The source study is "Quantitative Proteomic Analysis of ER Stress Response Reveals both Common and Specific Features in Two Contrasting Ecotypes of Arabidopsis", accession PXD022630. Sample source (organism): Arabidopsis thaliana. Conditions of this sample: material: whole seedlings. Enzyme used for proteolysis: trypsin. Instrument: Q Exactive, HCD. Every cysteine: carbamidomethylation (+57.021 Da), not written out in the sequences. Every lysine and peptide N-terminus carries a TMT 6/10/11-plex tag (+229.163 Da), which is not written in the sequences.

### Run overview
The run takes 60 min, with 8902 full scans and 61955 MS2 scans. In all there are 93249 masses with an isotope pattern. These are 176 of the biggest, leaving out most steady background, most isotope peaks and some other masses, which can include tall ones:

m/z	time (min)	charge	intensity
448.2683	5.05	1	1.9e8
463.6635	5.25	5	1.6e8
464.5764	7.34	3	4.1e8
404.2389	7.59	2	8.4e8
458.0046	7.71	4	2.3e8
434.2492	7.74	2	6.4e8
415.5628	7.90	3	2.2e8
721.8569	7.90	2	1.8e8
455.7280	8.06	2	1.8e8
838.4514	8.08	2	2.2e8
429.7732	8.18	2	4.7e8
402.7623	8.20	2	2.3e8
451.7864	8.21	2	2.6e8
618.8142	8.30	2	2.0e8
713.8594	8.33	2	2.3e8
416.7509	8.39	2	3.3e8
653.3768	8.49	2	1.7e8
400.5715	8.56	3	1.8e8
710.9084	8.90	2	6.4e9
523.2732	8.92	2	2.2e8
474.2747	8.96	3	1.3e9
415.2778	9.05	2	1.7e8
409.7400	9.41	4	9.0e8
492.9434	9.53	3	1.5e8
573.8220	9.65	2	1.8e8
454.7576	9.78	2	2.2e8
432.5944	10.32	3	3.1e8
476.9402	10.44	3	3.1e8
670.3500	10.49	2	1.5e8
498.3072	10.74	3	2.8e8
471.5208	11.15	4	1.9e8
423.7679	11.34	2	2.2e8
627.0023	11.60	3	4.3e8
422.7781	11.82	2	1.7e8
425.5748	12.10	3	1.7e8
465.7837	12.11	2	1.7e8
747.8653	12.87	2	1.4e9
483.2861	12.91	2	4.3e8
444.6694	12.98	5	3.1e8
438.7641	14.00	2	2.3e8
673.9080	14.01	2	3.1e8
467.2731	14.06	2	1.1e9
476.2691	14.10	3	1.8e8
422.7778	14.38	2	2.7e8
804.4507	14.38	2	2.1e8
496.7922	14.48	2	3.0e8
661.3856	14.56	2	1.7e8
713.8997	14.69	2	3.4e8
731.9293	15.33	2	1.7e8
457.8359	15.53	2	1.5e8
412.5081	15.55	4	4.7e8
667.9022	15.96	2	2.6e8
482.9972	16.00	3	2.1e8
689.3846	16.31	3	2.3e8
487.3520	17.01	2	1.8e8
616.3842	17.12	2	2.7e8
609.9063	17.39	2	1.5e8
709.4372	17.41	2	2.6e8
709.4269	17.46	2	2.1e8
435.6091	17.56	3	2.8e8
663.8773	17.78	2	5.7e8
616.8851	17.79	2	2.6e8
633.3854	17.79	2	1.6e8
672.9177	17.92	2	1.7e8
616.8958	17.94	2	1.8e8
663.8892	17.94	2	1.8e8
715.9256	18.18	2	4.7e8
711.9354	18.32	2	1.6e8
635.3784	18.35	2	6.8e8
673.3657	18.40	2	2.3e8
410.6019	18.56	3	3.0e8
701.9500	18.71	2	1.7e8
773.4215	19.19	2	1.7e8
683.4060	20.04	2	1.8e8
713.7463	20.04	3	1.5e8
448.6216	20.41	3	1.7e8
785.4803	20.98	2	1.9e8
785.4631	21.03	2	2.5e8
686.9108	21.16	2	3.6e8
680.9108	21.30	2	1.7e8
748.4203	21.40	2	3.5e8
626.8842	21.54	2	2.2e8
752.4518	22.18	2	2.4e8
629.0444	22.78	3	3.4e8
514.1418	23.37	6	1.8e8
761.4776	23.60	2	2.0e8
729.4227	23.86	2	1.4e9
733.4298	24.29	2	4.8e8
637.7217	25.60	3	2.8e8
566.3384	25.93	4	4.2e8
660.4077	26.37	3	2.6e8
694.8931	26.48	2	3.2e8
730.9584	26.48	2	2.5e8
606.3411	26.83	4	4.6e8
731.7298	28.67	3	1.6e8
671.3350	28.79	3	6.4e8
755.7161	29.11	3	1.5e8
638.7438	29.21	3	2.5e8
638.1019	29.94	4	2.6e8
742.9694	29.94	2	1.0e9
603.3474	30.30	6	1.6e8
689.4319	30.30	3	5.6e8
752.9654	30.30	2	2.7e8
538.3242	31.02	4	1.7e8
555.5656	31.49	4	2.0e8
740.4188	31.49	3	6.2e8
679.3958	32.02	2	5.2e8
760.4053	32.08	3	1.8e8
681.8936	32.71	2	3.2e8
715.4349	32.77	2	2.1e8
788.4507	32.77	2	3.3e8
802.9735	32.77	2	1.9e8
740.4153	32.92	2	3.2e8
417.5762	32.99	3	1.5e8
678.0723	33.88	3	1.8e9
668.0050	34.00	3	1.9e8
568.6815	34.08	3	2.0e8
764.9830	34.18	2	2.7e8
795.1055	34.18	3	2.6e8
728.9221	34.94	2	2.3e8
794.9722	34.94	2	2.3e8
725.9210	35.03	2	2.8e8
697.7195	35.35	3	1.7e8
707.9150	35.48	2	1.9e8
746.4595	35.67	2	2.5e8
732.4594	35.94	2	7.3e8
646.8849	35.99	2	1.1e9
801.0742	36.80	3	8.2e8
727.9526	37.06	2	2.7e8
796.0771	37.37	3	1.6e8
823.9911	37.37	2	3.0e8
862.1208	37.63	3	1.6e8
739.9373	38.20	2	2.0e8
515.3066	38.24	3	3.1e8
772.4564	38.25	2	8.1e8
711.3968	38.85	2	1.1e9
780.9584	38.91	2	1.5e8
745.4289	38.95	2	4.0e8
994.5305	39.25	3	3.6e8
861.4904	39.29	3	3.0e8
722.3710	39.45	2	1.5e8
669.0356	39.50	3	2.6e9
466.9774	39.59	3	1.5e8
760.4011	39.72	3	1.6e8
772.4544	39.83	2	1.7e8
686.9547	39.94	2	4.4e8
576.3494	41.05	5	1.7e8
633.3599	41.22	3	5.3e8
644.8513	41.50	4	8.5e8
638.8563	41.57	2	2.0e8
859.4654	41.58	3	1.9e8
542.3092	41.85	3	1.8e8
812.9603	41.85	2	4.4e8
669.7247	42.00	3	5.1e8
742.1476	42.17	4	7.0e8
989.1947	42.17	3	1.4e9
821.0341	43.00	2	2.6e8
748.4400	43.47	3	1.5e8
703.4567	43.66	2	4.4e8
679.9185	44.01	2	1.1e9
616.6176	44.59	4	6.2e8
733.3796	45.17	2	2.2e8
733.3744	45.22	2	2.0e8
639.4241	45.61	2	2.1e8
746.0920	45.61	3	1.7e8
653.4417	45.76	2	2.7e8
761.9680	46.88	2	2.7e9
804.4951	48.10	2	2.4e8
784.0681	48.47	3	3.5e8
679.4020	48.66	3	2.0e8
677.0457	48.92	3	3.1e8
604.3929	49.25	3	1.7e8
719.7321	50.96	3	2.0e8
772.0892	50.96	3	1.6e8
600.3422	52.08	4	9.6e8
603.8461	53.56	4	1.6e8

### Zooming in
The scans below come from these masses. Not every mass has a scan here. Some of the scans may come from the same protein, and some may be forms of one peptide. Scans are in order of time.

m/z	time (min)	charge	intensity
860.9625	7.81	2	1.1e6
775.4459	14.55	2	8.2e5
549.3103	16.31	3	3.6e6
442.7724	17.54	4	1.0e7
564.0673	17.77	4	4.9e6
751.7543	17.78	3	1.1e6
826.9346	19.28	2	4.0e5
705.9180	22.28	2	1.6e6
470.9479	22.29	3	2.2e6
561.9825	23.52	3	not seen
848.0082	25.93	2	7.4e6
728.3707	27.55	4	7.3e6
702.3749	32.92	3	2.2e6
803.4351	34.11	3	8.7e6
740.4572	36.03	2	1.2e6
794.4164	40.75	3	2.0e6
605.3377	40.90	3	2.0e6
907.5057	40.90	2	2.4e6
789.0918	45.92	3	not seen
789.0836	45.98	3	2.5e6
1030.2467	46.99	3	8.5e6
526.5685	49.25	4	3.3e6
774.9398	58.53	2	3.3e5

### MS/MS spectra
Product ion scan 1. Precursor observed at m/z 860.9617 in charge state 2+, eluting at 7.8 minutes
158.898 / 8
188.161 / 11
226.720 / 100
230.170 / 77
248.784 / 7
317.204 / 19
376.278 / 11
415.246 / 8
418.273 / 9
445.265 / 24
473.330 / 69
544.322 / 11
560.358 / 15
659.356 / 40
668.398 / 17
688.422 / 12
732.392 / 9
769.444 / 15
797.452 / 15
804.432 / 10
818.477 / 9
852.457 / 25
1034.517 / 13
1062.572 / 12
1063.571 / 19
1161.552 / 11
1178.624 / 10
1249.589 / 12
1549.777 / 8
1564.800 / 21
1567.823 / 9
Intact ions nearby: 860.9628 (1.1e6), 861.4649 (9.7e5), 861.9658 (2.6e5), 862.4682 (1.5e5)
Assignments:
m/z 376.28: y1 +K
m/z 473.33: y2 +P
m/z 560.36: y3 +S
m/z 688.42: y4 +Q
m/z 1062.57: y8
m/z 317.20: b1 +S
m/z 445.27: b2 +Q
m/z 544.32: b3 +V
m/z 659.36: b4 +D
m/z 1161.55: b9
m/z 852.46: prec-NH3^2+
m/z 230.17: intact tag
Call: SQVDGSTEQSPK 0.90

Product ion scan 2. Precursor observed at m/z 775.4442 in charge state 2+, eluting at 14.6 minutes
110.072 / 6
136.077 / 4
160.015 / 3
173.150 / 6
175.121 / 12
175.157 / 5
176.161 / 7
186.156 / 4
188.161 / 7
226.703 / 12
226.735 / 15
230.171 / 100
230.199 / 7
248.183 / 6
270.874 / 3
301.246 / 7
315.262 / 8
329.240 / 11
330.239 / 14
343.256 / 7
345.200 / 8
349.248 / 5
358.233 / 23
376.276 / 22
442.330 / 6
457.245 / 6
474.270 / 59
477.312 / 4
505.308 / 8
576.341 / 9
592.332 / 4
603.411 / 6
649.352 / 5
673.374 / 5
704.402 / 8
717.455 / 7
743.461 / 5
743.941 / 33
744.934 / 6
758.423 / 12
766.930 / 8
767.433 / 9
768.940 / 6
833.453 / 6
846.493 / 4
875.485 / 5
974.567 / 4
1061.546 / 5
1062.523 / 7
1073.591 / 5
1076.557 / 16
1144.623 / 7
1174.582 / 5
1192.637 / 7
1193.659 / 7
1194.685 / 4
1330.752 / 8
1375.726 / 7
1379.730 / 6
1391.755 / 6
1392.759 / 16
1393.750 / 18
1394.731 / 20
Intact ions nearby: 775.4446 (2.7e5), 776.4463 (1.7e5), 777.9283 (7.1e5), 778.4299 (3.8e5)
Assignments:
m/z 376.28: y1 +K
m/z 603.41: y3 +NL
m/z 717.46: y4 +N
m/z 846.49: y5 +E
m/z 974.57: y6 +Q
m/z 1192.64: y8 +FA
m/z 358.23: b1 +Q
m/z 505.31: b2 +F
m/z 576.34: b3 +A
m/z 704.40: b4 +Q
m/z 833.45: b5 +E
m/z 1061.55: b7 +NN
m/z 1174.58: b8 +L
m/z 330.24: a1
m/z 477.31: a2
m/z 766.93: prec-NH3^2+
m/z 230.17: intact tag
m/z 767.43: prec-NH3^2+ isotope
m/z 1193.66: y8 isotope
Call: QFAQENNLK 0.99

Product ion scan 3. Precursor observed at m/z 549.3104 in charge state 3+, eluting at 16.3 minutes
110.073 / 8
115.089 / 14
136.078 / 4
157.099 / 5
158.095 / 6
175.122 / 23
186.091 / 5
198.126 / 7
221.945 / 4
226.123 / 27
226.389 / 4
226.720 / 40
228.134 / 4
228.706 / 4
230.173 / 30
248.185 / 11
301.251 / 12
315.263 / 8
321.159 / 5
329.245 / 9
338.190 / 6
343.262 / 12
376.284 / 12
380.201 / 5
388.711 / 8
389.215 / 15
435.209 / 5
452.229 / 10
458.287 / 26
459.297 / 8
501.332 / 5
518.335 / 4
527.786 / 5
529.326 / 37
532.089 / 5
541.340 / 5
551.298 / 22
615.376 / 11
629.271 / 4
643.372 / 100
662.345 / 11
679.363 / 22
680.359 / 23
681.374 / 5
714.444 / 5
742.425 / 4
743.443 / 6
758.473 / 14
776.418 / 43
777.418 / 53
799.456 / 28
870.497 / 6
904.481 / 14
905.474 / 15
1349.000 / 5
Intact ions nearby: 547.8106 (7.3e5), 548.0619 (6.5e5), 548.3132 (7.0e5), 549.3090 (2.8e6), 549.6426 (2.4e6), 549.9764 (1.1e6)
Assignments:
m/z 175.12: y1 +R
m/z 338.19: y2 +Y
m/z 452.23: y3 +N
m/z 551.30: y4 +V
m/z 679.36: y5 +Q
m/z 776.42: y6 +P
m/z 388.71: y6^2+
m/z 904.48: y8 +GA
m/z 329.25: b1 +V
m/z 458.29: b2 +E
m/z 529.33: b3 +A
m/z 643.37: b4 +N
m/z 742.43: b5 +V
m/z 799.46: b6 +G
m/z 870.50: b7 +A
m/z 158.10: y1-NH3
m/z 321.16: y2-NH3
m/z 435.21: y3-NH3
m/z 662.35: y5-NH3
m/z 380.20: y6-NH3^2+
m/z 301.25: a1
m/z 501.33: a3
m/z 615.38: a4
m/z 714.44: a5
m/z 157.10: internal VG
m/z 186.09: internal AN
m/z 198.13: internal PQ-CO
m/z 226.12: internal PQ
m/z 228.13: internal QV
m/z 136.08: Y immonium
m/z 230.17: intact tag
m/z 459.30: b2 isotope
m/z 905.47: y8 isotope
Call: VEANVGAPQVNYR 0.99

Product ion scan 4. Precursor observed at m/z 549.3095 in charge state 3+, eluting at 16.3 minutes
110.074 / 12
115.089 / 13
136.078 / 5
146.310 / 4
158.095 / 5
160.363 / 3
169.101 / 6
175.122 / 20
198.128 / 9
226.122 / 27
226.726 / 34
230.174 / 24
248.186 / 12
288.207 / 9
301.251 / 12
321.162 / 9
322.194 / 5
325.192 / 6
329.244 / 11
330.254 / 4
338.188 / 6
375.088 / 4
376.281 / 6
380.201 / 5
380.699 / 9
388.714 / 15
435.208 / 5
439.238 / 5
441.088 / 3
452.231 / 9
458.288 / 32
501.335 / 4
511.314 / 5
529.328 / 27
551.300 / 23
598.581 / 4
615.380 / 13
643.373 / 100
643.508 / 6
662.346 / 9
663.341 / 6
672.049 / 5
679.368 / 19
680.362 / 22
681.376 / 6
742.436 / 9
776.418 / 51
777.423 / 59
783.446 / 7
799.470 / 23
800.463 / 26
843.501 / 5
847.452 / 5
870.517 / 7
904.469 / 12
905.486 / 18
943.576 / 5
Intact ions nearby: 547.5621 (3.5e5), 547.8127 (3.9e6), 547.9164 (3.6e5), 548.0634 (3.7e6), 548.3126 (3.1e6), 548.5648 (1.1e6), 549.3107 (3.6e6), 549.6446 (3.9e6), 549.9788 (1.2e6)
Same precursor as scan 3 and at about the same time. Recurring here: scan 3's y1, y2, y3, y4, y5, y6, y6^2+ and y8.
Assignments:
m/z 175.12: y1 +R
m/z 338.19: y2 +Y
m/z 452.23: y3 +N
m/z 551.30: y4 +V
m/z 679.37: y5 +Q
m/z 776.42: y6 +P
m/z 388.71: y6^2+
m/z 847.45: y7 +A
m/z 904.47: y8 +G
m/z 329.24: b1 +V
m/z 458.29: b2 +E
m/z 529.33: b3 +A
m/z 643.37: b4 +N
m/z 742.44: b5 +V
m/z 799.47: b6 +G
m/z 870.52: b7 +A
m/z 158.10: y1-NH3
m/z 321.16: y2-NH3
m/z 435.21: y3-NH3
m/z 662.35: y5-NH3
m/z 380.20: y6-NH3^2+
m/z 511.31: b3-H2O
m/z 301.25: a1
m/z 501.34: a3
m/z 615.38: a4
m/z 169.10: internal AP
m/z 198.13: internal PQ-CO
m/z 226.12: internal PQ
m/z 325.19: internal PQV
m/z 439.24: internal PQVN
m/z 136.08: Y immonium
m/z 230.17: intact tag
m/z 330.25: b1 isotope
m/z 663.34: y5-NH3 isotope
Call: VEANVGAPQVNYR 0.99

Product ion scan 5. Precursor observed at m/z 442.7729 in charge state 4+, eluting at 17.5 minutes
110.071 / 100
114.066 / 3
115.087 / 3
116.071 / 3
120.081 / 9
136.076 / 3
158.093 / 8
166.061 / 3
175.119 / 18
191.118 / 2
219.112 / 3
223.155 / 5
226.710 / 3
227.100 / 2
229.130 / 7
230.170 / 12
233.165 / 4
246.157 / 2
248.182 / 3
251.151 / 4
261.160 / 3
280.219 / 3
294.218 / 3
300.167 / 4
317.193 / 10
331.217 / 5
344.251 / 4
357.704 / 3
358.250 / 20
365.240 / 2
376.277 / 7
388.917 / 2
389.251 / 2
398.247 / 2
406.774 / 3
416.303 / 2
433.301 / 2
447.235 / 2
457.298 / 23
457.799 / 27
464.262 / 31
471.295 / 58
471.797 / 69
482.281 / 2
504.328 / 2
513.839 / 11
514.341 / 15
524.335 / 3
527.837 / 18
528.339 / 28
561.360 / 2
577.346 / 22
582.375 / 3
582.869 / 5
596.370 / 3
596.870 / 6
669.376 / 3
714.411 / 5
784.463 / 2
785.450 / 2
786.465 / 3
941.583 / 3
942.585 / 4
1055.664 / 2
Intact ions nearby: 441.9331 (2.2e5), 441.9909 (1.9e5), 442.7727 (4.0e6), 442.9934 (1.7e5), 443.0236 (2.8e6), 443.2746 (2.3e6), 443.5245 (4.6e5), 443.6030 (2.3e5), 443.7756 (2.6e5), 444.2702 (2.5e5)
Assignments:
m/z 175.12: y1 +R
m/z 246.16: y2 +A
m/z 317.19: y3 +A
m/z 464.26: y4 +F
m/z 577.35: y5 +L
m/z 714.41: y6 +H
m/z 357.70: y6^2+
m/z 294.22: b1^2+ +K
m/z 358.25: b2^2+ +Q
m/z 406.77: b3^2+ +P
m/z 941.58: b4 +E
m/z 471.30: b4^2+
m/z 527.84: b5^2+ +I
m/z 596.37: b6^2+ +H
m/z 158.09: y1-NH3
m/z 229.13: y2-NH3
m/z 300.17: y3-NH3
m/z 447.24: y4-NH3
m/z 191.12: internal FA-CO
m/z 219.11: internal FA
m/z 223.16: internal IH-CO
m/z 227.10: internal PE
m/z 233.17: internal LF-CO
m/z 251.15: internal IH
m/z 261.16: internal LF
m/z 110.07: H immonium
m/z 120.08: F immonium
m/z 230.17: intact tag
Call: KQPEIHLFAAR 0.90

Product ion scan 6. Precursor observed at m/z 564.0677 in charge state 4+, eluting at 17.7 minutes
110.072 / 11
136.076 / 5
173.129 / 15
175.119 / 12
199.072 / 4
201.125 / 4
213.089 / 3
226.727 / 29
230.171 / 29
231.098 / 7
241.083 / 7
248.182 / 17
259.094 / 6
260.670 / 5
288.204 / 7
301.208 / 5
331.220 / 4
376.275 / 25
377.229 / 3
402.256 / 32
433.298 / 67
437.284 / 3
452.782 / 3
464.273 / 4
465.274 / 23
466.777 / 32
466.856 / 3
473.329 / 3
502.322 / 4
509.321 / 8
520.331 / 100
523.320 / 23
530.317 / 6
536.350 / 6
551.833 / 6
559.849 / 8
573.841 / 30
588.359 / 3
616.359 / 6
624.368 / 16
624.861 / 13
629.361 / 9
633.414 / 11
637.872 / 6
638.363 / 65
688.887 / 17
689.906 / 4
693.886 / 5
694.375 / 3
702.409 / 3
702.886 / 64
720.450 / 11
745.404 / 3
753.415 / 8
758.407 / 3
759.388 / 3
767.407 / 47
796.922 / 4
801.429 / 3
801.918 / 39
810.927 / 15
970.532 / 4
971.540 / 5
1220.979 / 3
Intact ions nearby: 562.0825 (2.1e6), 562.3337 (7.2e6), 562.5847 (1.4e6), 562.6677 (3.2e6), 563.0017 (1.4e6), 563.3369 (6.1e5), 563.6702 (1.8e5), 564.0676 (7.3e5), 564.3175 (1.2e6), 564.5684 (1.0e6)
Assignments:
m/z 376.28: y1 +K
m/z 433.30: y2 +G
m/z 520.33: y3 +S
m/z 260.67: y3^2+
m/z 633.41: y4 +L
m/z 720.45: y5 +S
m/z 331.22: b1 +T
m/z 402.26: b3^2+ +KD
m/z 466.78: b4^2+ +E
m/z 523.32: b5^2+ +L
m/z 573.84: b6^2+ +T
m/z 638.36: b7^2+ +E
m/z 702.89: b8^2+ +E
m/z 767.41: b9^2+ +E
m/z 810.93: b10^2+ +S
m/z 502.32: y3-H2O
m/z 629.36: b7-H2O^2+
m/z 693.89: b8-H2O^2+
m/z 694.38: b8-NH3^2+
m/z 758.41: b9-H2O^2+
m/z 801.92: b10-H2O^2+
m/z 173.13: internal SL-CO
m/z 201.13: internal SL
m/z 213.09: internal TE-H2O
m/z 231.10: internal TE
m/z 241.08: internal EE-H2O
m/z 259.09: internal EE
m/z 230.17: intact tag
Call: TKDELTEEESLSGK 0.90

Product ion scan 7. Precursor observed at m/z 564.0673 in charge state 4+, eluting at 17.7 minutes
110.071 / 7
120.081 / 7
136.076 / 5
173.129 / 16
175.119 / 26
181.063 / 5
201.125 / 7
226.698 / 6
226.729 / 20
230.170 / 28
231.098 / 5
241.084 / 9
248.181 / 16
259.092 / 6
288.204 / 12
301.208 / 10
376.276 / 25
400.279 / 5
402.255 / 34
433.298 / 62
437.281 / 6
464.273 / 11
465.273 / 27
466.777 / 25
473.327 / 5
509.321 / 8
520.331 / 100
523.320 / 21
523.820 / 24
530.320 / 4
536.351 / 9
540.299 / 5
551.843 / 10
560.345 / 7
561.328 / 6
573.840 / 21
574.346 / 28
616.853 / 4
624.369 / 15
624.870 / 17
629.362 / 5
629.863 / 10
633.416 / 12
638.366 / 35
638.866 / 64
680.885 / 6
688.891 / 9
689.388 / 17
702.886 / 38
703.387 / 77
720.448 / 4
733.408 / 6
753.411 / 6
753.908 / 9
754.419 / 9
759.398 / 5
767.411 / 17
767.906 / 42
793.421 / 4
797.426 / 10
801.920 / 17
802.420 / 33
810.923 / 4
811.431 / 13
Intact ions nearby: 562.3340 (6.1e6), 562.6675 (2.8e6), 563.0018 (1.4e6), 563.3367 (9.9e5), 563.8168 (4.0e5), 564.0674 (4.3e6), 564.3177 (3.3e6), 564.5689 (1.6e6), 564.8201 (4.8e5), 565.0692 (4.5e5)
Same precursor as scan 6 and at about the same time. Shared peaks include scan 6's b8^2+, b9^2+, b10^2+, y1, y2, y3, y4 and y5.
Assignments:
m/z 376.28: y1 +K
m/z 433.30: y2 +G
m/z 520.33: y3 +S
m/z 633.42: y4 +L
m/z 720.45: y5 +S
m/z 402.26: b3^2+ +TKD
m/z 466.78: b4^2+ +E
m/z 523.32: b5^2+ +L
m/z 573.84: b6^2+ +T
m/z 638.37: b7^2+ +E
m/z 702.89: b8^2+ +E
m/z 767.41: b9^2+ +E
m/z 810.92: b10^2+ +S
m/z 629.36: b7-H2O^2+
m/z 801.92: b10-H2O^2+
m/z 173.13: internal SL-CO
m/z 201.13: internal SL
m/z 231.10: internal TE
m/z 241.08: internal EE-H2O
m/z 259.09: internal EE
m/z 230.17: intact tag
m/z 523.82: b5^2+ isotope
m/z 574.35: b6^2+ isotope
Call: TKDELTEEESLSGK 0.90

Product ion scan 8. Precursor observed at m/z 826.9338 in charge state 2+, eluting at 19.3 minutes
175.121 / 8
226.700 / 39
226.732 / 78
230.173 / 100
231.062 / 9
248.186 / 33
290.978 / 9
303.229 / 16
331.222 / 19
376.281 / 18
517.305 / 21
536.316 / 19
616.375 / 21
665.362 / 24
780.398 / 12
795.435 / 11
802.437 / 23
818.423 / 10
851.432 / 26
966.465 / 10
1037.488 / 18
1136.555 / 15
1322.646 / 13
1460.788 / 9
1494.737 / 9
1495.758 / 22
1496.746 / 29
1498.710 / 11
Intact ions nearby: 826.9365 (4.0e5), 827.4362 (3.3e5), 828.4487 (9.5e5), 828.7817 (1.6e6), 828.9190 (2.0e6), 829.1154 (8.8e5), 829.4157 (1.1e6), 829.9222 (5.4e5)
Assignments:
m/z 376.28: y1 +K
m/z 536.32: y2 +C
m/z 665.36: y3 +E
m/z 780.40: y4 +D
m/z 851.43: y5 +A
m/z 966.47: y6 +D
m/z 1037.49: y7 +A
m/z 1136.56: y8 +V
m/z 1322.65: y9 +W
m/z 331.22: b1 +T
m/z 517.31: b2 +W
m/z 616.38: b3 +V
m/z 802.44: b5 +AD
m/z 303.23: a1
m/z 818.42: prec-NH3^2+
m/z 230.17: intact tag
Call: TWVADADECK 0.99

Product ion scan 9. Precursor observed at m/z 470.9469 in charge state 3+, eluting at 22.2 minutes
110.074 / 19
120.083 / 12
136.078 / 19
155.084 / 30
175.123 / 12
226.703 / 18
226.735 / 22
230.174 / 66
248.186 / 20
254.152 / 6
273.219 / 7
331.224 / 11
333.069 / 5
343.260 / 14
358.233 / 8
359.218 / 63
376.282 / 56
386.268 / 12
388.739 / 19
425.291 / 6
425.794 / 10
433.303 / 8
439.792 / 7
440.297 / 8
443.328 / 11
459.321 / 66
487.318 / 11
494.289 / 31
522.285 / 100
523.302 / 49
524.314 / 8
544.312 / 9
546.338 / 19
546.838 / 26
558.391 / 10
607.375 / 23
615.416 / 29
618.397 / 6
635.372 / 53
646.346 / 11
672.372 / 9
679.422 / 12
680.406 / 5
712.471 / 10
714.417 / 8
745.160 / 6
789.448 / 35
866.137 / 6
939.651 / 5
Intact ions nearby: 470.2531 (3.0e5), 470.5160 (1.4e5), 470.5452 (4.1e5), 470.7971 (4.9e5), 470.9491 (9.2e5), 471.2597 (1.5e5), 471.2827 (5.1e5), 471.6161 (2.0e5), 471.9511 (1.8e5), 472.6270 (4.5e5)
Assignments:
m/z 376.28: y1 +K
m/z 679.42: y4 +GVM(ox)
m/z 388.74: y5^2+ +P
m/z 359.22: b1 +E
m/z 522.29: b2 +Y
m/z 635.37: b3 +I
m/z 789.45: b5 +PG
m/z 459.32: y2-CH4SO
m/z 558.39: y3-CH4SO
m/z 615.42: y4-CH4SO
m/z 712.47: y5-CH4SO
m/z 714.42: b4-H2O
m/z 331.22: a1
m/z 494.29: a2
m/z 607.38: a3
m/z 155.08: internal PG
m/z 254.15: internal PGV
m/z 136.08: Y immonium
m/z 230.17: intact tag
Call: EYIPGVM(ox)K 0.95

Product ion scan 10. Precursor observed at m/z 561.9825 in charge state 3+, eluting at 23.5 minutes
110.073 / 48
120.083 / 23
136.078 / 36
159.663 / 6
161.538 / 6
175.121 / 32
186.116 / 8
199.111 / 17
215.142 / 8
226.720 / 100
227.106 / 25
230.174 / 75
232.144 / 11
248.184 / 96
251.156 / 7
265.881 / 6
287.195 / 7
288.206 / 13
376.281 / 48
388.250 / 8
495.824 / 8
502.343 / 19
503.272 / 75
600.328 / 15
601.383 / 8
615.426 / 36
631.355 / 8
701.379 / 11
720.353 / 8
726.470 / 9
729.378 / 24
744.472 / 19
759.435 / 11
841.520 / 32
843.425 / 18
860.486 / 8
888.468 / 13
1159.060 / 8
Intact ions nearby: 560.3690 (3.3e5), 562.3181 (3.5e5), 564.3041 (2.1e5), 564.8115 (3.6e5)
Assignments:
m/z 175.12: y1 +R
m/z 288.21: y2 +I
m/z 502.34: y4 +TI
m/z 615.43: y5 +I
m/z 744.47: y6 +E
m/z 841.52: y7 +P
m/z 287.20: b1 +G
m/z 388.25: b2 +T
m/z 503.27: b3 +D
m/z 600.33: b4 +P
m/z 729.38: b5 +E
m/z 843.43: b6 +N
m/z 726.47: y6-H2O
m/z 701.38: a5
m/z 230.17: intact tag
Call: GTDPENPEITIIR 0.99

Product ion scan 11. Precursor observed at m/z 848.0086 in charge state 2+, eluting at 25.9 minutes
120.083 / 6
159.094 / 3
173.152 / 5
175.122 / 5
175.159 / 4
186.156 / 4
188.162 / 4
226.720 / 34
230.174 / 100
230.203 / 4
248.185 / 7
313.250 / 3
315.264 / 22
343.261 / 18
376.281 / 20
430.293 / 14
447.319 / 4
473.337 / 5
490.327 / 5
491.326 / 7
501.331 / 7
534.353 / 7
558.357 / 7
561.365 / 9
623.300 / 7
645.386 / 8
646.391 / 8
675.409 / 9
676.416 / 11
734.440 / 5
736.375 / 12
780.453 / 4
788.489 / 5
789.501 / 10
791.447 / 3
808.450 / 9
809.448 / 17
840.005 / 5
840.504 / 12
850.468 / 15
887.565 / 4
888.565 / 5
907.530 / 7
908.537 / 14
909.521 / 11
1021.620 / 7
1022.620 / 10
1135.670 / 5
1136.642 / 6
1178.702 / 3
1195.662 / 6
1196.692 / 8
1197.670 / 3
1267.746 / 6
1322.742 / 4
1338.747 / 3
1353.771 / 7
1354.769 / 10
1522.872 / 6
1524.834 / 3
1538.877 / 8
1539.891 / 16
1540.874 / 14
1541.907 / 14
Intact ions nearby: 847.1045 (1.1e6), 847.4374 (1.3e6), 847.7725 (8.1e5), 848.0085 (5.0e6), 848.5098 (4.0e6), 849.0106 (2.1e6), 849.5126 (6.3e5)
Assignments:
m/z 376.28: y1 +K
m/z 490.33: y2 +N
m/z 561.37: y3 +A
m/z 675.41: y4 +N
m/z 788.49: y5 +L
m/z 887.57: y6 +V
m/z 343.26: b1 +I
m/z 430.29: b2 +S
m/z 501.33: b3 +A
m/z 558.36: b4 +G
m/z 645.39: b5 +S
m/z 808.45: b6 +Y
m/z 907.53: b7 +V
m/z 315.26: a1
m/z 473.34: a3
m/z 780.45: a6
m/z 230.17: intact tag
Call: ISAGSYVLNANK 0.99

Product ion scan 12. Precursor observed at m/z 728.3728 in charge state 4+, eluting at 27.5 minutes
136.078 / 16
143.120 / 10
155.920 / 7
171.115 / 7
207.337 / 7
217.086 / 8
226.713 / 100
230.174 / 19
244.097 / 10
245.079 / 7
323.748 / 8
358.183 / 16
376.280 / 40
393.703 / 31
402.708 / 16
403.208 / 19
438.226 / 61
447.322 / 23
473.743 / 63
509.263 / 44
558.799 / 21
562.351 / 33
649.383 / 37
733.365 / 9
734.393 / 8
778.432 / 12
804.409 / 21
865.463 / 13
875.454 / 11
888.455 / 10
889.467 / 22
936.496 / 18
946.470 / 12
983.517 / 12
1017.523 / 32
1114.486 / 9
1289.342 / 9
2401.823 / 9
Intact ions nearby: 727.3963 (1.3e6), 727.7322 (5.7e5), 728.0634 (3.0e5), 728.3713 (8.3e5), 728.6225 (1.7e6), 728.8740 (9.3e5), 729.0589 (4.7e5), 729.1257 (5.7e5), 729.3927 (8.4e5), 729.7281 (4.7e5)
Assignments:
m/z 376.28: y1 +K
m/z 562.35: y3 +GE
m/z 649.38: y4 +S
m/z 778.43: y5 +E
m/z 865.46: y6 +S
m/z 936.50: y7 +A
m/z 733.37: b5
m/z 804.41: b6 +A
m/z 875.45: b7 +A
m/z 946.47: b8 +A
m/z 1017.52: b9 +A
m/z 244.10: internal AGD
m/z 230.17: intact tag
Call: SAEESAAAAVAVAGDASESAASESGEK 0.90

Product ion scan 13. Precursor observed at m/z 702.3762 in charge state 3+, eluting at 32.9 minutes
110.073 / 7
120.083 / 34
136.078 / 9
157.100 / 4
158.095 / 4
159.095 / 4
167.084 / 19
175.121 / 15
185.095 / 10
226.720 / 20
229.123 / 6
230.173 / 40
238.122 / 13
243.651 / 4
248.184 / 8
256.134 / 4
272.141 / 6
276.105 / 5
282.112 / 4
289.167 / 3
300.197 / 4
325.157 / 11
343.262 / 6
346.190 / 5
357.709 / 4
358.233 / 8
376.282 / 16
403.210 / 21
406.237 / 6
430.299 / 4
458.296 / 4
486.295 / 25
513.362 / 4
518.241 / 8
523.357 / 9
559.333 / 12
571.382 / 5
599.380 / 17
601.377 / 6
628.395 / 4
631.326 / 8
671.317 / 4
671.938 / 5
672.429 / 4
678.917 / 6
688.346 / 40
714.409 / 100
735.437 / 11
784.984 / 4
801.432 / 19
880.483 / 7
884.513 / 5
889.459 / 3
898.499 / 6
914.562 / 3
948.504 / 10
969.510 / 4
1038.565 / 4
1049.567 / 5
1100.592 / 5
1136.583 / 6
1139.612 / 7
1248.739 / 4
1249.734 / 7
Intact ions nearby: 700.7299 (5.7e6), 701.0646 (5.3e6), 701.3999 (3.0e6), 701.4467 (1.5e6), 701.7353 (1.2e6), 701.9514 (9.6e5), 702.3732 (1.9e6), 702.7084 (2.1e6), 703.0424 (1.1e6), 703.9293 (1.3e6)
Assignments:
m/z 175.12: y1 +R
m/z 289.17: y2 +N
m/z 403.21: y3 +N
m/z 518.24: y4 +D
m/z 631.33: y5 +L
m/z 688.35: y6 +G
m/z 801.43: y7 +L
m/z 948.50: y8 +F
m/z 1136.58: y10 +ST
m/z 358.23: b2 +GA
m/z 486.30: b3 +Q
m/z 599.38: b4 +L
m/z 714.41: b5 +D
m/z 898.50: b7 +PS
m/z 158.10: y1-NH3
m/z 272.14: y2-NH3
m/z 671.32: y6-NH3
m/z 880.48: b7-H2O
m/z 1038.57: b9-H2O
m/z 1139.61: b10-H2O
m/z 458.30: a3
m/z 571.38: a4
m/z 157.10: internal PS-CO
m/z 167.08: internal PS-H2O
m/z 185.10: internal PS
m/z 229.12: internal LD
m/z 238.12: internal PSA-H2O
m/z 256.13: internal PSA
m/z 120.08: F immonium
m/z 230.17: intact tag
Call: GAQLDPSASTFLGLDNNR 0.99

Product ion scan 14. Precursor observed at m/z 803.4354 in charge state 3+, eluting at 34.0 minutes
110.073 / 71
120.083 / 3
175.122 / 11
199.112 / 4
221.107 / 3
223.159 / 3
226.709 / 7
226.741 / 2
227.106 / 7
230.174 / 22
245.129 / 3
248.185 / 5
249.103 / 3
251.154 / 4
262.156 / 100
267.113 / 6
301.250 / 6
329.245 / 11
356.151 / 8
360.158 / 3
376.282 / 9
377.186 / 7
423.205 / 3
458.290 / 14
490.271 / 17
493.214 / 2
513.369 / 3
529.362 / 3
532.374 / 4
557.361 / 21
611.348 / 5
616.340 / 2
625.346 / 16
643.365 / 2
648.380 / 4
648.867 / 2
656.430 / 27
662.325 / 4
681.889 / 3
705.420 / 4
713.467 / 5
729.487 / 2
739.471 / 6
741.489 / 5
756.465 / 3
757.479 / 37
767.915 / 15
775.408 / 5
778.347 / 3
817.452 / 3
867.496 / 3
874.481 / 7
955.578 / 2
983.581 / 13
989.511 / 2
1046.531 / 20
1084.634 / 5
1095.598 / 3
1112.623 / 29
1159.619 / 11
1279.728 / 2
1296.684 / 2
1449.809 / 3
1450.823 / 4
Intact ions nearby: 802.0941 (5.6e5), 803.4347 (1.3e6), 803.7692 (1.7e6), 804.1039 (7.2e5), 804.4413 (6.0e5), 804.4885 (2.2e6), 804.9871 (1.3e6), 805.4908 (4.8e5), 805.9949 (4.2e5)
Assignments:
m/z 175.12: y1 +R
m/z 262.16: y2 +S
m/z 377.19: y3 +N(deam)
m/z 490.27: y4 +L
m/z 662.33: y6 +GD
m/z 775.41: y7 +I
m/z 874.48: y8 +V
m/z 989.51: y9 +D
m/z 1046.53: y10 +G
m/z 1159.62: y11 +L
m/z 1296.68: y12 +H
m/z 329.25: b1 +V
m/z 458.29: b2 +E
m/z 557.36: b3 +V
m/z 656.43: b4 +V
m/z 757.48: b5 +T
m/z 983.58: b7 +PE
m/z 1112.62: b8 +E
m/z 625.35: b9^2+ +H
m/z 681.89: b10^2+ +L
m/z 767.92: b12^2+ +GD
m/z 817.45: b13^2+ +V
m/z 245.13: y2-NH3
m/z 360.16: y3-NH3
m/z 739.47: b5-H2O
m/z 616.34: b9-H2O^2+
m/z 301.25: a1
m/z 529.36: a3
m/z 729.49: a5
m/z 955.58: a7
m/z 1084.63: a8
m/z 199.11: internal TP
m/z 223.16: internal HL-CO
m/z 227.11: internal PE
m/z 249.10: internal EH-H2O
m/z 251.15: internal HL
m/z 267.11: internal EH
m/z 356.15: internal PEE
m/z 423.21: internal HLGD
m/z 493.21: internal PEEH
m/z 110.07: H immonium
m/z 230.17: intact tag
Call: VEVVTPEEHLGDVIGDLN(deam)SR 0.99

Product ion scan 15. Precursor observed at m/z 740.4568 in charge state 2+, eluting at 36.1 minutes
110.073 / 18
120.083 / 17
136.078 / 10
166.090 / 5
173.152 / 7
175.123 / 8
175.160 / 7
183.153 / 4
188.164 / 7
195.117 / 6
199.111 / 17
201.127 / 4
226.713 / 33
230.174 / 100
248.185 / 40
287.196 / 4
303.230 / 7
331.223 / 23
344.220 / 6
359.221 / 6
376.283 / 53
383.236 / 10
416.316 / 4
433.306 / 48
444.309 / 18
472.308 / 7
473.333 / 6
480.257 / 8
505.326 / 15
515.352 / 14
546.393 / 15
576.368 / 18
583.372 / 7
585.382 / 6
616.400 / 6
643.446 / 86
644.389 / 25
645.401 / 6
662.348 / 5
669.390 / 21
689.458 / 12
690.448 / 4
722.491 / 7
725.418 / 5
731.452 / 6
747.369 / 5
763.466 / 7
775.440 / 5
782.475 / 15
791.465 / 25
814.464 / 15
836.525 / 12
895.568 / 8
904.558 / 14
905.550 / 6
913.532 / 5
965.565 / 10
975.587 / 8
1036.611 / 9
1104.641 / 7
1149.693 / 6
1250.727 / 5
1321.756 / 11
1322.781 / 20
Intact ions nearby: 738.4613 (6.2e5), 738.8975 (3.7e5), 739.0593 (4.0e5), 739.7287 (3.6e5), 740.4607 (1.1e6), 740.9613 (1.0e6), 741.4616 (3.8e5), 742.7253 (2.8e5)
Assignments:
m/z 376.28: y1 +K
m/z 505.33: y2 +E
m/z 576.37: y3 +A
m/z 689.46: y4 +I
m/z 836.53: y5 +F
m/z 965.57: y6 +E
m/z 1036.61: y7 +A
m/z 1149.69: y8 +L
m/z 331.22: b1 +T
m/z 444.31: b2 +L
m/z 515.35: b3 +A
m/z 644.39: b4 +E
m/z 791.47: b5 +F
m/z 904.56: b6 +I
m/z 975.59: b7 +A
m/z 1104.64: b8 +E
m/z 303.23: a1
m/z 416.32: a2
m/z 616.40: a4
m/z 763.47: a5
m/z 731.45: prec-H2O^2+
m/z 120.08: F immonium
m/z 230.17: intact tag
m/z 645.40: b4 isotope
m/z 905.55: b6 isotope
Call: TLAEFIAEK 0.99

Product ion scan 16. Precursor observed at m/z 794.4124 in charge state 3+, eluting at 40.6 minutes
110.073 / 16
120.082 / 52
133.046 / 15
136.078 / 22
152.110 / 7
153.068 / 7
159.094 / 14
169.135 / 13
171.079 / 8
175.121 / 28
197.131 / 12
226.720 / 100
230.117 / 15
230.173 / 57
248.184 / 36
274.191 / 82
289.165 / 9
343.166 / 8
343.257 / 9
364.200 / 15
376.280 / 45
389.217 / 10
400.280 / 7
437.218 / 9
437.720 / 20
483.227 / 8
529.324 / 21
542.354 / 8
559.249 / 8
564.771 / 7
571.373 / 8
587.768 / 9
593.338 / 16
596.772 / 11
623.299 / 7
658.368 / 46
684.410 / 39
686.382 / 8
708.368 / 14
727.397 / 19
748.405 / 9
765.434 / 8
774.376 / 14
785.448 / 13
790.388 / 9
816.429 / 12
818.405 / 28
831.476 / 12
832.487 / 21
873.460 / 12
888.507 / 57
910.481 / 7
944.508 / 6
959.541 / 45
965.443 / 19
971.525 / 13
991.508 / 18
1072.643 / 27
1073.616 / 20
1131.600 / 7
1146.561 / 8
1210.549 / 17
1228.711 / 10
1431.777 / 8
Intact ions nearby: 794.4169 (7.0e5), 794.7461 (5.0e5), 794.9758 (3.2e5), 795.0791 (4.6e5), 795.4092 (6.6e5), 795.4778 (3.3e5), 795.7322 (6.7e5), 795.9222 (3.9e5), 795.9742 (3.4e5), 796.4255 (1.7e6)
Assignments:
m/z 175.12: y1 +R
m/z 274.19: y2 +V
m/z 389.22: y3 +D
m/z 684.41: y6 +PVV
m/z 831.48: y7 +F
m/z 888.51: y8 +G
m/z 959.54: y9 +A
m/z 1072.64: y10 +L
m/z 1228.71: y12 +GV
m/z 400.28: b2 +GL
m/z 529.32: b3 +E
m/z 658.37: b4 +E
m/z 818.41: b5 +C
m/z 965.44: b6 +M(ox)
m/z 1210.55: b9 +STG
m/z 169.14: internal PV-CO
m/z 197.13: internal PV
m/z 120.08: F immonium
m/z 133.05: C(cam) immonium
m/z 230.17: intact tag
Call: GLEECM(ox)STGVLAGFPVVDVR 0.99

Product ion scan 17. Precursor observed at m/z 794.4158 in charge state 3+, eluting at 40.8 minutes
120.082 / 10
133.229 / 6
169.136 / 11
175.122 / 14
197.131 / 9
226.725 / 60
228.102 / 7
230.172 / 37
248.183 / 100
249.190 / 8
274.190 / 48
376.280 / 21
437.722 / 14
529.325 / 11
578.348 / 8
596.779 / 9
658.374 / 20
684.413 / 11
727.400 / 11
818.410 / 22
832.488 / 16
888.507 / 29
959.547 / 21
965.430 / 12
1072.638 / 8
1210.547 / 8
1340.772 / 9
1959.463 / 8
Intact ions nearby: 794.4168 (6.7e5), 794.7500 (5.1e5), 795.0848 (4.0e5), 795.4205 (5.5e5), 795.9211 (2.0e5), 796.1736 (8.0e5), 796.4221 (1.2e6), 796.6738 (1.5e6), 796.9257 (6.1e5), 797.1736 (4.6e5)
Same precursor as scan 16 and at about the same time. Recurring here: that scan's b6, b9, y1, y2, y6, y8, y9 and y10.
Assignments:
m/z 175.12: y1 +R
m/z 274.19: y2 +V
m/z 684.41: y6
m/z 888.51: y8 +GF
m/z 959.55: y9 +A
m/z 1072.64: y10 +L
m/z 529.33: b3 +GLE
m/z 658.37: b4 +E
m/z 818.41: b5 +C
m/z 965.43: b6 +M(ox)
m/z 1210.55: b9 +STG
m/z 120.08: F immonium
m/z 230.17: intact tag
Call: GLEECM(ox)STGVLAGFPVVDVR 0.99

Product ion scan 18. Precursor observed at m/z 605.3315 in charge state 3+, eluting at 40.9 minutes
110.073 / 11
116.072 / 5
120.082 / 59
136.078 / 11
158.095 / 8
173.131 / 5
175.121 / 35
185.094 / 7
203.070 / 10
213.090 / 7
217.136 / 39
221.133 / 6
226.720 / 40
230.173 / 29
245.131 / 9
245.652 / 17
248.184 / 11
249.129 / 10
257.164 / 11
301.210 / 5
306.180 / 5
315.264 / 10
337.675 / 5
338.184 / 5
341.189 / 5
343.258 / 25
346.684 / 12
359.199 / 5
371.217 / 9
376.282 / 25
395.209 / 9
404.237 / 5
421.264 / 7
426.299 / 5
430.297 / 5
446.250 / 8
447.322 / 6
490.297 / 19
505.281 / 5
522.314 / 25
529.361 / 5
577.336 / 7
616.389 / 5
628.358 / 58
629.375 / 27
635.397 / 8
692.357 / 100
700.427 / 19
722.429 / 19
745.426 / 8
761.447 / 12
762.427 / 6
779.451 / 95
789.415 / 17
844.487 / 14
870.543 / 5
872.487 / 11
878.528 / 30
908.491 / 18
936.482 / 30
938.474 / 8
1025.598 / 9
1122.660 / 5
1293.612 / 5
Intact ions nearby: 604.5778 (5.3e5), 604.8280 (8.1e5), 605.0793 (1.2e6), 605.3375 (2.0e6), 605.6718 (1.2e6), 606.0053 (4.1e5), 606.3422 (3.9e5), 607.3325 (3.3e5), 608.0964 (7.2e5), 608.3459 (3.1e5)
Assignments:
m/z 175.12: y1 +R
m/z 421.26: y3 +FV
m/z 522.31: y4 +T
m/z 635.40: y5 +L
m/z 722.43: y6 +S
m/z 779.45: y7 +G
m/z 878.53: y8 +V
m/z 1025.60: y9 +F
m/z 1122.66: y10 +P
m/z 343.26: b1 +I
m/z 490.30: b2 +M(ox)
m/z 577.34: b3 +S
m/z 692.36: b4 +D
m/z 789.42: b5 +P
m/z 936.48: b6 +F
m/z 158.10: y1-NH3
m/z 257.16: y2-NH3
m/z 404.24: y3-NH3
m/z 505.28: y4-NH3
m/z 761.45: y7-H2O
m/z 762.43: y7-NH3
m/z 426.30: b2-CH4SO
m/z 628.36: b4-CH4SO
m/z 872.49: b6-CH4SO
m/z 315.26: a1
m/z 908.49: a6
m/z 185.09: internal DP-CO
m/z 203.07: internal SD
m/z 213.09: internal DP
m/z 217.14: internal PF-CO
m/z 221.13: internal TF-CO
m/z 245.13: internal PF
m/z 249.13: internal TF
m/z 359.20: internal GSLT
m/z 120.08: F immonium
m/z 230.17: intact tag
Call: IM(ox)SDPFVGSLTFVR 0.99

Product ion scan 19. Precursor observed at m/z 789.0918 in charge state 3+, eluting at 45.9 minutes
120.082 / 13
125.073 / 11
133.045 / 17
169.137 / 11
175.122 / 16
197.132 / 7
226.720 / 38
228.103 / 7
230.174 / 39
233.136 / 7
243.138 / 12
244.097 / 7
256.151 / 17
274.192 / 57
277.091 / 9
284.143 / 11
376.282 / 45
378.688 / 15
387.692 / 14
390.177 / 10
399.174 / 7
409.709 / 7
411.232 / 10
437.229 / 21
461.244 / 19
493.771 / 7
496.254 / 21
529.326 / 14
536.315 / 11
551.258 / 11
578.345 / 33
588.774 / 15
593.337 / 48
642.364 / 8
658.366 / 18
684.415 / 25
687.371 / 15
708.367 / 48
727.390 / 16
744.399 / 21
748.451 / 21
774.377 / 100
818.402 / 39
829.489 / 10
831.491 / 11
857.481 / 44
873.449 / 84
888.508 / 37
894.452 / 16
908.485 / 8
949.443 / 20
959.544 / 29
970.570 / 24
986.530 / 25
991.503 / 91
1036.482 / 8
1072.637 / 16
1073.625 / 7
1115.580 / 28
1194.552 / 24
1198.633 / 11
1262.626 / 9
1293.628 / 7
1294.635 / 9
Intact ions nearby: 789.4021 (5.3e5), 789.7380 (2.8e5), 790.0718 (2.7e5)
Against scan 16, this peptide measures about 15.96 Da lighter. The peaks in common include scan 16's b5, y1, y2, y6, y7, y8, y9 and y10.
Assignments:
m/z 175.12: y1 +R
m/z 274.19: y2 +V
m/z 684.42: y6
m/z 831.49: y7 +F
m/z 888.51: y8 +G
m/z 959.54: y9 +A
m/z 1072.64: y10 +L
m/z 529.33: b3 +GLE
m/z 658.37: b4 +E
m/z 818.40: b5 +C
m/z 949.44: b6 +M
m/z 1036.48: b7 +S
m/z 1194.55: b9 +TG
m/z 1293.63: b10 +V
m/z 411.23: internal PVVD
m/z 120.08: F immonium
m/z 133.05: C(cam) immonium
m/z 230.17: intact tag
m/z 1073.63: y10 isotope
m/z 1294.64: b10 isotope
Call: GLEECMSTGVLAGFPVVDVR 0.99
Probable co-eluting peptide: ACPTDVLEM(ox)IPWDGCK, 3+, precursor 789.40. Ions: y1 376.28, b2 461.24, y2 536.32, y3 593.34, y4 708.37, b5 774.38, b6 873.45, y5 894.45, b7 986.53, y6 991.50, b8 1115.58, b9 1262.63

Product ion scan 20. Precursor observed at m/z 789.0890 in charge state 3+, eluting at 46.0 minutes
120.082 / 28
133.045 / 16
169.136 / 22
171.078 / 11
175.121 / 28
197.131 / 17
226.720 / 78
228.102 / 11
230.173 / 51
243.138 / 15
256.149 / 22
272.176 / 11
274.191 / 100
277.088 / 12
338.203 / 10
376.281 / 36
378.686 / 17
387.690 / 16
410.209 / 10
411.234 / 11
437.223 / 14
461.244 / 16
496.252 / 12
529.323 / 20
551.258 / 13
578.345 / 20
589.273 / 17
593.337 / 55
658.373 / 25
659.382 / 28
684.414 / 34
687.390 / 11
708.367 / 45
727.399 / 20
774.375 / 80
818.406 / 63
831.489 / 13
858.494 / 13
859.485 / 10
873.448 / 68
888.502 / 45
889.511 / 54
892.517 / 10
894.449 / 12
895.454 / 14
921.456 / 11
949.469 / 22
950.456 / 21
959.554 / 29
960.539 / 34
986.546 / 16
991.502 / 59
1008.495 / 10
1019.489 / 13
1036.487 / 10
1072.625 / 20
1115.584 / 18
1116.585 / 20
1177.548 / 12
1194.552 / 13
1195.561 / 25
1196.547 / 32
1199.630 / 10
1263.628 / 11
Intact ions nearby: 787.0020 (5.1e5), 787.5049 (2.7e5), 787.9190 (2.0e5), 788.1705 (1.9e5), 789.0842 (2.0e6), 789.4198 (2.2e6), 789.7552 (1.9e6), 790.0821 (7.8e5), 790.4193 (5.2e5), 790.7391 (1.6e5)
The same precursor as scan 19 and at about the same time. The peaks in common include scan 19's b9, y1, y2, y6, y7, y8, y9 and y10.
Assignments:
m/z 175.12: y1 +R
m/z 274.19: y2 +V
m/z 684.41: y6
m/z 831.49: y7 +F
m/z 888.50: y8 +G
m/z 959.55: y9 +A
m/z 1072.63: y10 +L
m/z 529.32: b3 +GLE
m/z 658.37: b4 +E
m/z 818.41: b5 +C
m/z 949.47: b6 +M
m/z 1036.49: b7 +S
m/z 1194.55: b9 +TG
m/z 921.46: a6
m/z 1008.50: a7
m/z 411.23: internal PVVD
m/z 120.08: F immonium
m/z 133.05: C(cam) immonium
m/z 230.17: intact tag
Call: GLEECMSTGVLAGFPVVDVR 0.99
Probable co-eluting peptide: ACPTDVLEM(ox)IPWDGCK, 3+, precursor 789.40. Ions: y1 376.28, b2 461.24, y3 593.34, y4 708.37, b5 774.38, b6 873.45, y5 894.45, b7 986.55, y6 991.50, b8 1115.58

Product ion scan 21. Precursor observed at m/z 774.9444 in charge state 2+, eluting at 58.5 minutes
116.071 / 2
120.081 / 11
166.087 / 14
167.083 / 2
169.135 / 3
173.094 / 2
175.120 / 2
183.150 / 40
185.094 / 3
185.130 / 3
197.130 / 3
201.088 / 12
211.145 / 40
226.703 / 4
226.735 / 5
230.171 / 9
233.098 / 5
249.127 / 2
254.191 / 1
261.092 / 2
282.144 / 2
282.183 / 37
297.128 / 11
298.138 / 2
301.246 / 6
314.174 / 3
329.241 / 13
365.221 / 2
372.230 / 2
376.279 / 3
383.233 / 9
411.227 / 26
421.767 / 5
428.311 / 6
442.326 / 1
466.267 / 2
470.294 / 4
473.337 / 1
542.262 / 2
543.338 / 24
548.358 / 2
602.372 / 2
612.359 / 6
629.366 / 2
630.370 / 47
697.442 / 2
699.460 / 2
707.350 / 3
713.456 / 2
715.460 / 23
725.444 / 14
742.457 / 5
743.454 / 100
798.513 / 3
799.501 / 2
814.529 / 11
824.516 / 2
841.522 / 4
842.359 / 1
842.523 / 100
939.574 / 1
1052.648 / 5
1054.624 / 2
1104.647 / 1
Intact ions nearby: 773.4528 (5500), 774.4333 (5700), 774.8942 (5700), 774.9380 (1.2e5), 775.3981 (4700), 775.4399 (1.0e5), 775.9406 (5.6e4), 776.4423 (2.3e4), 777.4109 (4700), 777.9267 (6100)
Assignments:
m/z 166.09: y1 +F
m/z 297.13: y2 +M
m/z 707.35: y6
m/z 329.24: b1 +V
m/z 428.31: b2 +V
m/z 543.34: b3 +D
m/z 630.37: b4 +S
m/z 743.45: b5 +L
m/z 842.52: b6 +V
m/z 939.57: b7 +P
m/z 612.36: b4-H2O
m/z 725.44: b5-H2O
m/z 824.52: b6-H2O
m/z 301.25: a1
m/z 602.37: a4
m/z 715.46: a5
m/z 814.53: a6
m/z 169.14: internal VP-CO
m/z 173.09: internal AE-CO
m/z 183.15: internal PL-CO
m/z 185.13: internal LA
m/z 197.13: internal VP
m/z 201.09: internal AE
m/z 211.15: internal PL
m/z 233.10: internal EM-CO
m/z 261.09: internal EM
m/z 282.18: internal PLA
m/z 314.17: internal LAE
m/z 411.23: internal PLAE
m/z 542.26: internal PLAEM
m/z 120.08: F immonium
m/z 230.17: intact tag
Call: VVDSLVPLAEMF 0.99

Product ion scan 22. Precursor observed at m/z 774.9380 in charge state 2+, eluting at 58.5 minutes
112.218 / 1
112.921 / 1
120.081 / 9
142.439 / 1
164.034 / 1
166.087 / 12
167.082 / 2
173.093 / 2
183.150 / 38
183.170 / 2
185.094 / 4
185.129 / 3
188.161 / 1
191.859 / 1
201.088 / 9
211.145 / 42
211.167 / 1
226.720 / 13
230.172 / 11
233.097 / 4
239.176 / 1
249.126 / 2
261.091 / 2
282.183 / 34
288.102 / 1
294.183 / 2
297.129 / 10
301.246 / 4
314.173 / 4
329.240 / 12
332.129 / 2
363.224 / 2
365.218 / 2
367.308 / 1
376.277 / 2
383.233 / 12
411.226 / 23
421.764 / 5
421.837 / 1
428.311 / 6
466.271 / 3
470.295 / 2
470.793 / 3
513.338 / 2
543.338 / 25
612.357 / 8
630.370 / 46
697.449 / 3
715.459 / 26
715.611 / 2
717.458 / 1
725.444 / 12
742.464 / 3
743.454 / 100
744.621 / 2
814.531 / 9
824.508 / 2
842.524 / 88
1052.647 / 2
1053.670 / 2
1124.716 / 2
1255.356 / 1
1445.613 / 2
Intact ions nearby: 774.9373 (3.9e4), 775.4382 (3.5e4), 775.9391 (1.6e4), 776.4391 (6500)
Same precursor as scan 21 and at about the same time. The peaks in common include that scan's b1, b2, b3, b4, b5, b6, y1 and y2.
Assignments:
m/z 166.09: y1 +F
m/z 297.13: y2 +M
m/z 329.24: b1 +V
m/z 428.31: b2 +V
m/z 543.34: b3 +D
m/z 630.37: b4 +S
m/z 743.45: b5 +L
m/z 842.52: b6 +V
m/z 612.36: b4-H2O
m/z 725.44: b5-H2O
m/z 824.51: b6-H2O
m/z 301.25: a1
m/z 715.46: a5
m/z 814.53: a6
m/z 173.09: internal AE-CO
m/z 183.15: internal PL-CO
m/z 185.13: internal LA
m/z 201.09: internal AE
m/z 211.15: internal PL
m/z 233.10: internal EM-CO
m/z 261.09: internal EM
m/z 282.18: internal PLA
m/z 314.17: internal LAE
m/z 332.13: internal AEM
m/z 411.23: internal PLAE
m/z 120.08: F immonium
m/z 230.17: intact tag
Call: VVDSLVPLAEMF 0.99

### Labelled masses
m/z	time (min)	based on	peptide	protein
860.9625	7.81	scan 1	SQVDGSTEQSPK	PRP39-1
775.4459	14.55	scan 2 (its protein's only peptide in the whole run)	QFAQENNLK	RIBA2 (rests on one peptide)
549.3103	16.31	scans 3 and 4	VEANVGAPQVNYR	CPEFG
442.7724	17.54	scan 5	KQPEIHLFAAR	PRP39-1
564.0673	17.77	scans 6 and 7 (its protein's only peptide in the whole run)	TKDELTEEESLSGK	PIP2-6 (rests on one peptide)
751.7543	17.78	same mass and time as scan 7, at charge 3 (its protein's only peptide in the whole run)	TKDELTEEESLSGK	PIP2-6 (rests on one peptide)
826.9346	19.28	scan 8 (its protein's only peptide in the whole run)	TWVADADECK	STA1 (rests on one peptide)
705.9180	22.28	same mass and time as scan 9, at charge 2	EYIPGVM(ox)K	CPEFG
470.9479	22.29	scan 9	EYIPGVM(ox)K	CPEFG
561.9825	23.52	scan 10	GTDPENPEITIIR	CPEFG
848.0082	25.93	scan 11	ISAGSYVLNANK	CPEFG
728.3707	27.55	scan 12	SAEESAAAAVAVAGDASESAASESGEK	PRP39-1
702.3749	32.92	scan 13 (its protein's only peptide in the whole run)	GAQLDPSASTFLGLDNNR	Dem-like protein (Q9SZB7) (rests on one peptide)
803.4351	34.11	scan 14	VEVVTPEEHLGDVIGDLN(deam)SR	CPEFG
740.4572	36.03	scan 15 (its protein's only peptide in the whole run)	TLAEFIAEK	PDP2 (rests on one peptide)
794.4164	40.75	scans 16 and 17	GLEECM(ox)STGVLAGFPVVDVR	CPEFG
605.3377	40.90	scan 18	IM(ox)SDPFVGSLTFVR	CPEFG
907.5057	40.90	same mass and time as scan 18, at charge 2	IM(ox)SDPFVGSLTFVR	CPEFG
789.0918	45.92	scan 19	GLEECMSTGVLAGFPVVDVR	CPEFG
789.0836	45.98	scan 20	GLEECMSTGVLAGFPVVDVR	CPEFG
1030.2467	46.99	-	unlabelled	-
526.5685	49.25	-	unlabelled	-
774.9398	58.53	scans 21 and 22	VVDSLVPLAEMF	CPEFG

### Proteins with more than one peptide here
- Scans 1, 5 and 12: 3 peptides of Pre-mRNA-processing factor 39-1 (PRP39-1, Q93ZR3). These scans cover residues 263-289, 295-306 and 428-438 of its 768 residues.
- Scans 3, 4, 9, 10, 11, 14, 16, 17, 18, 19, 20, 21 and 22: 8 peptides of Elongation factor G, chloroplastic (CPEFG, Q9SI75). These scans cover residues 376-388, 403-416, 422-433, 558-570, 623-650, 694-713 and 729-740 of its 783 residues.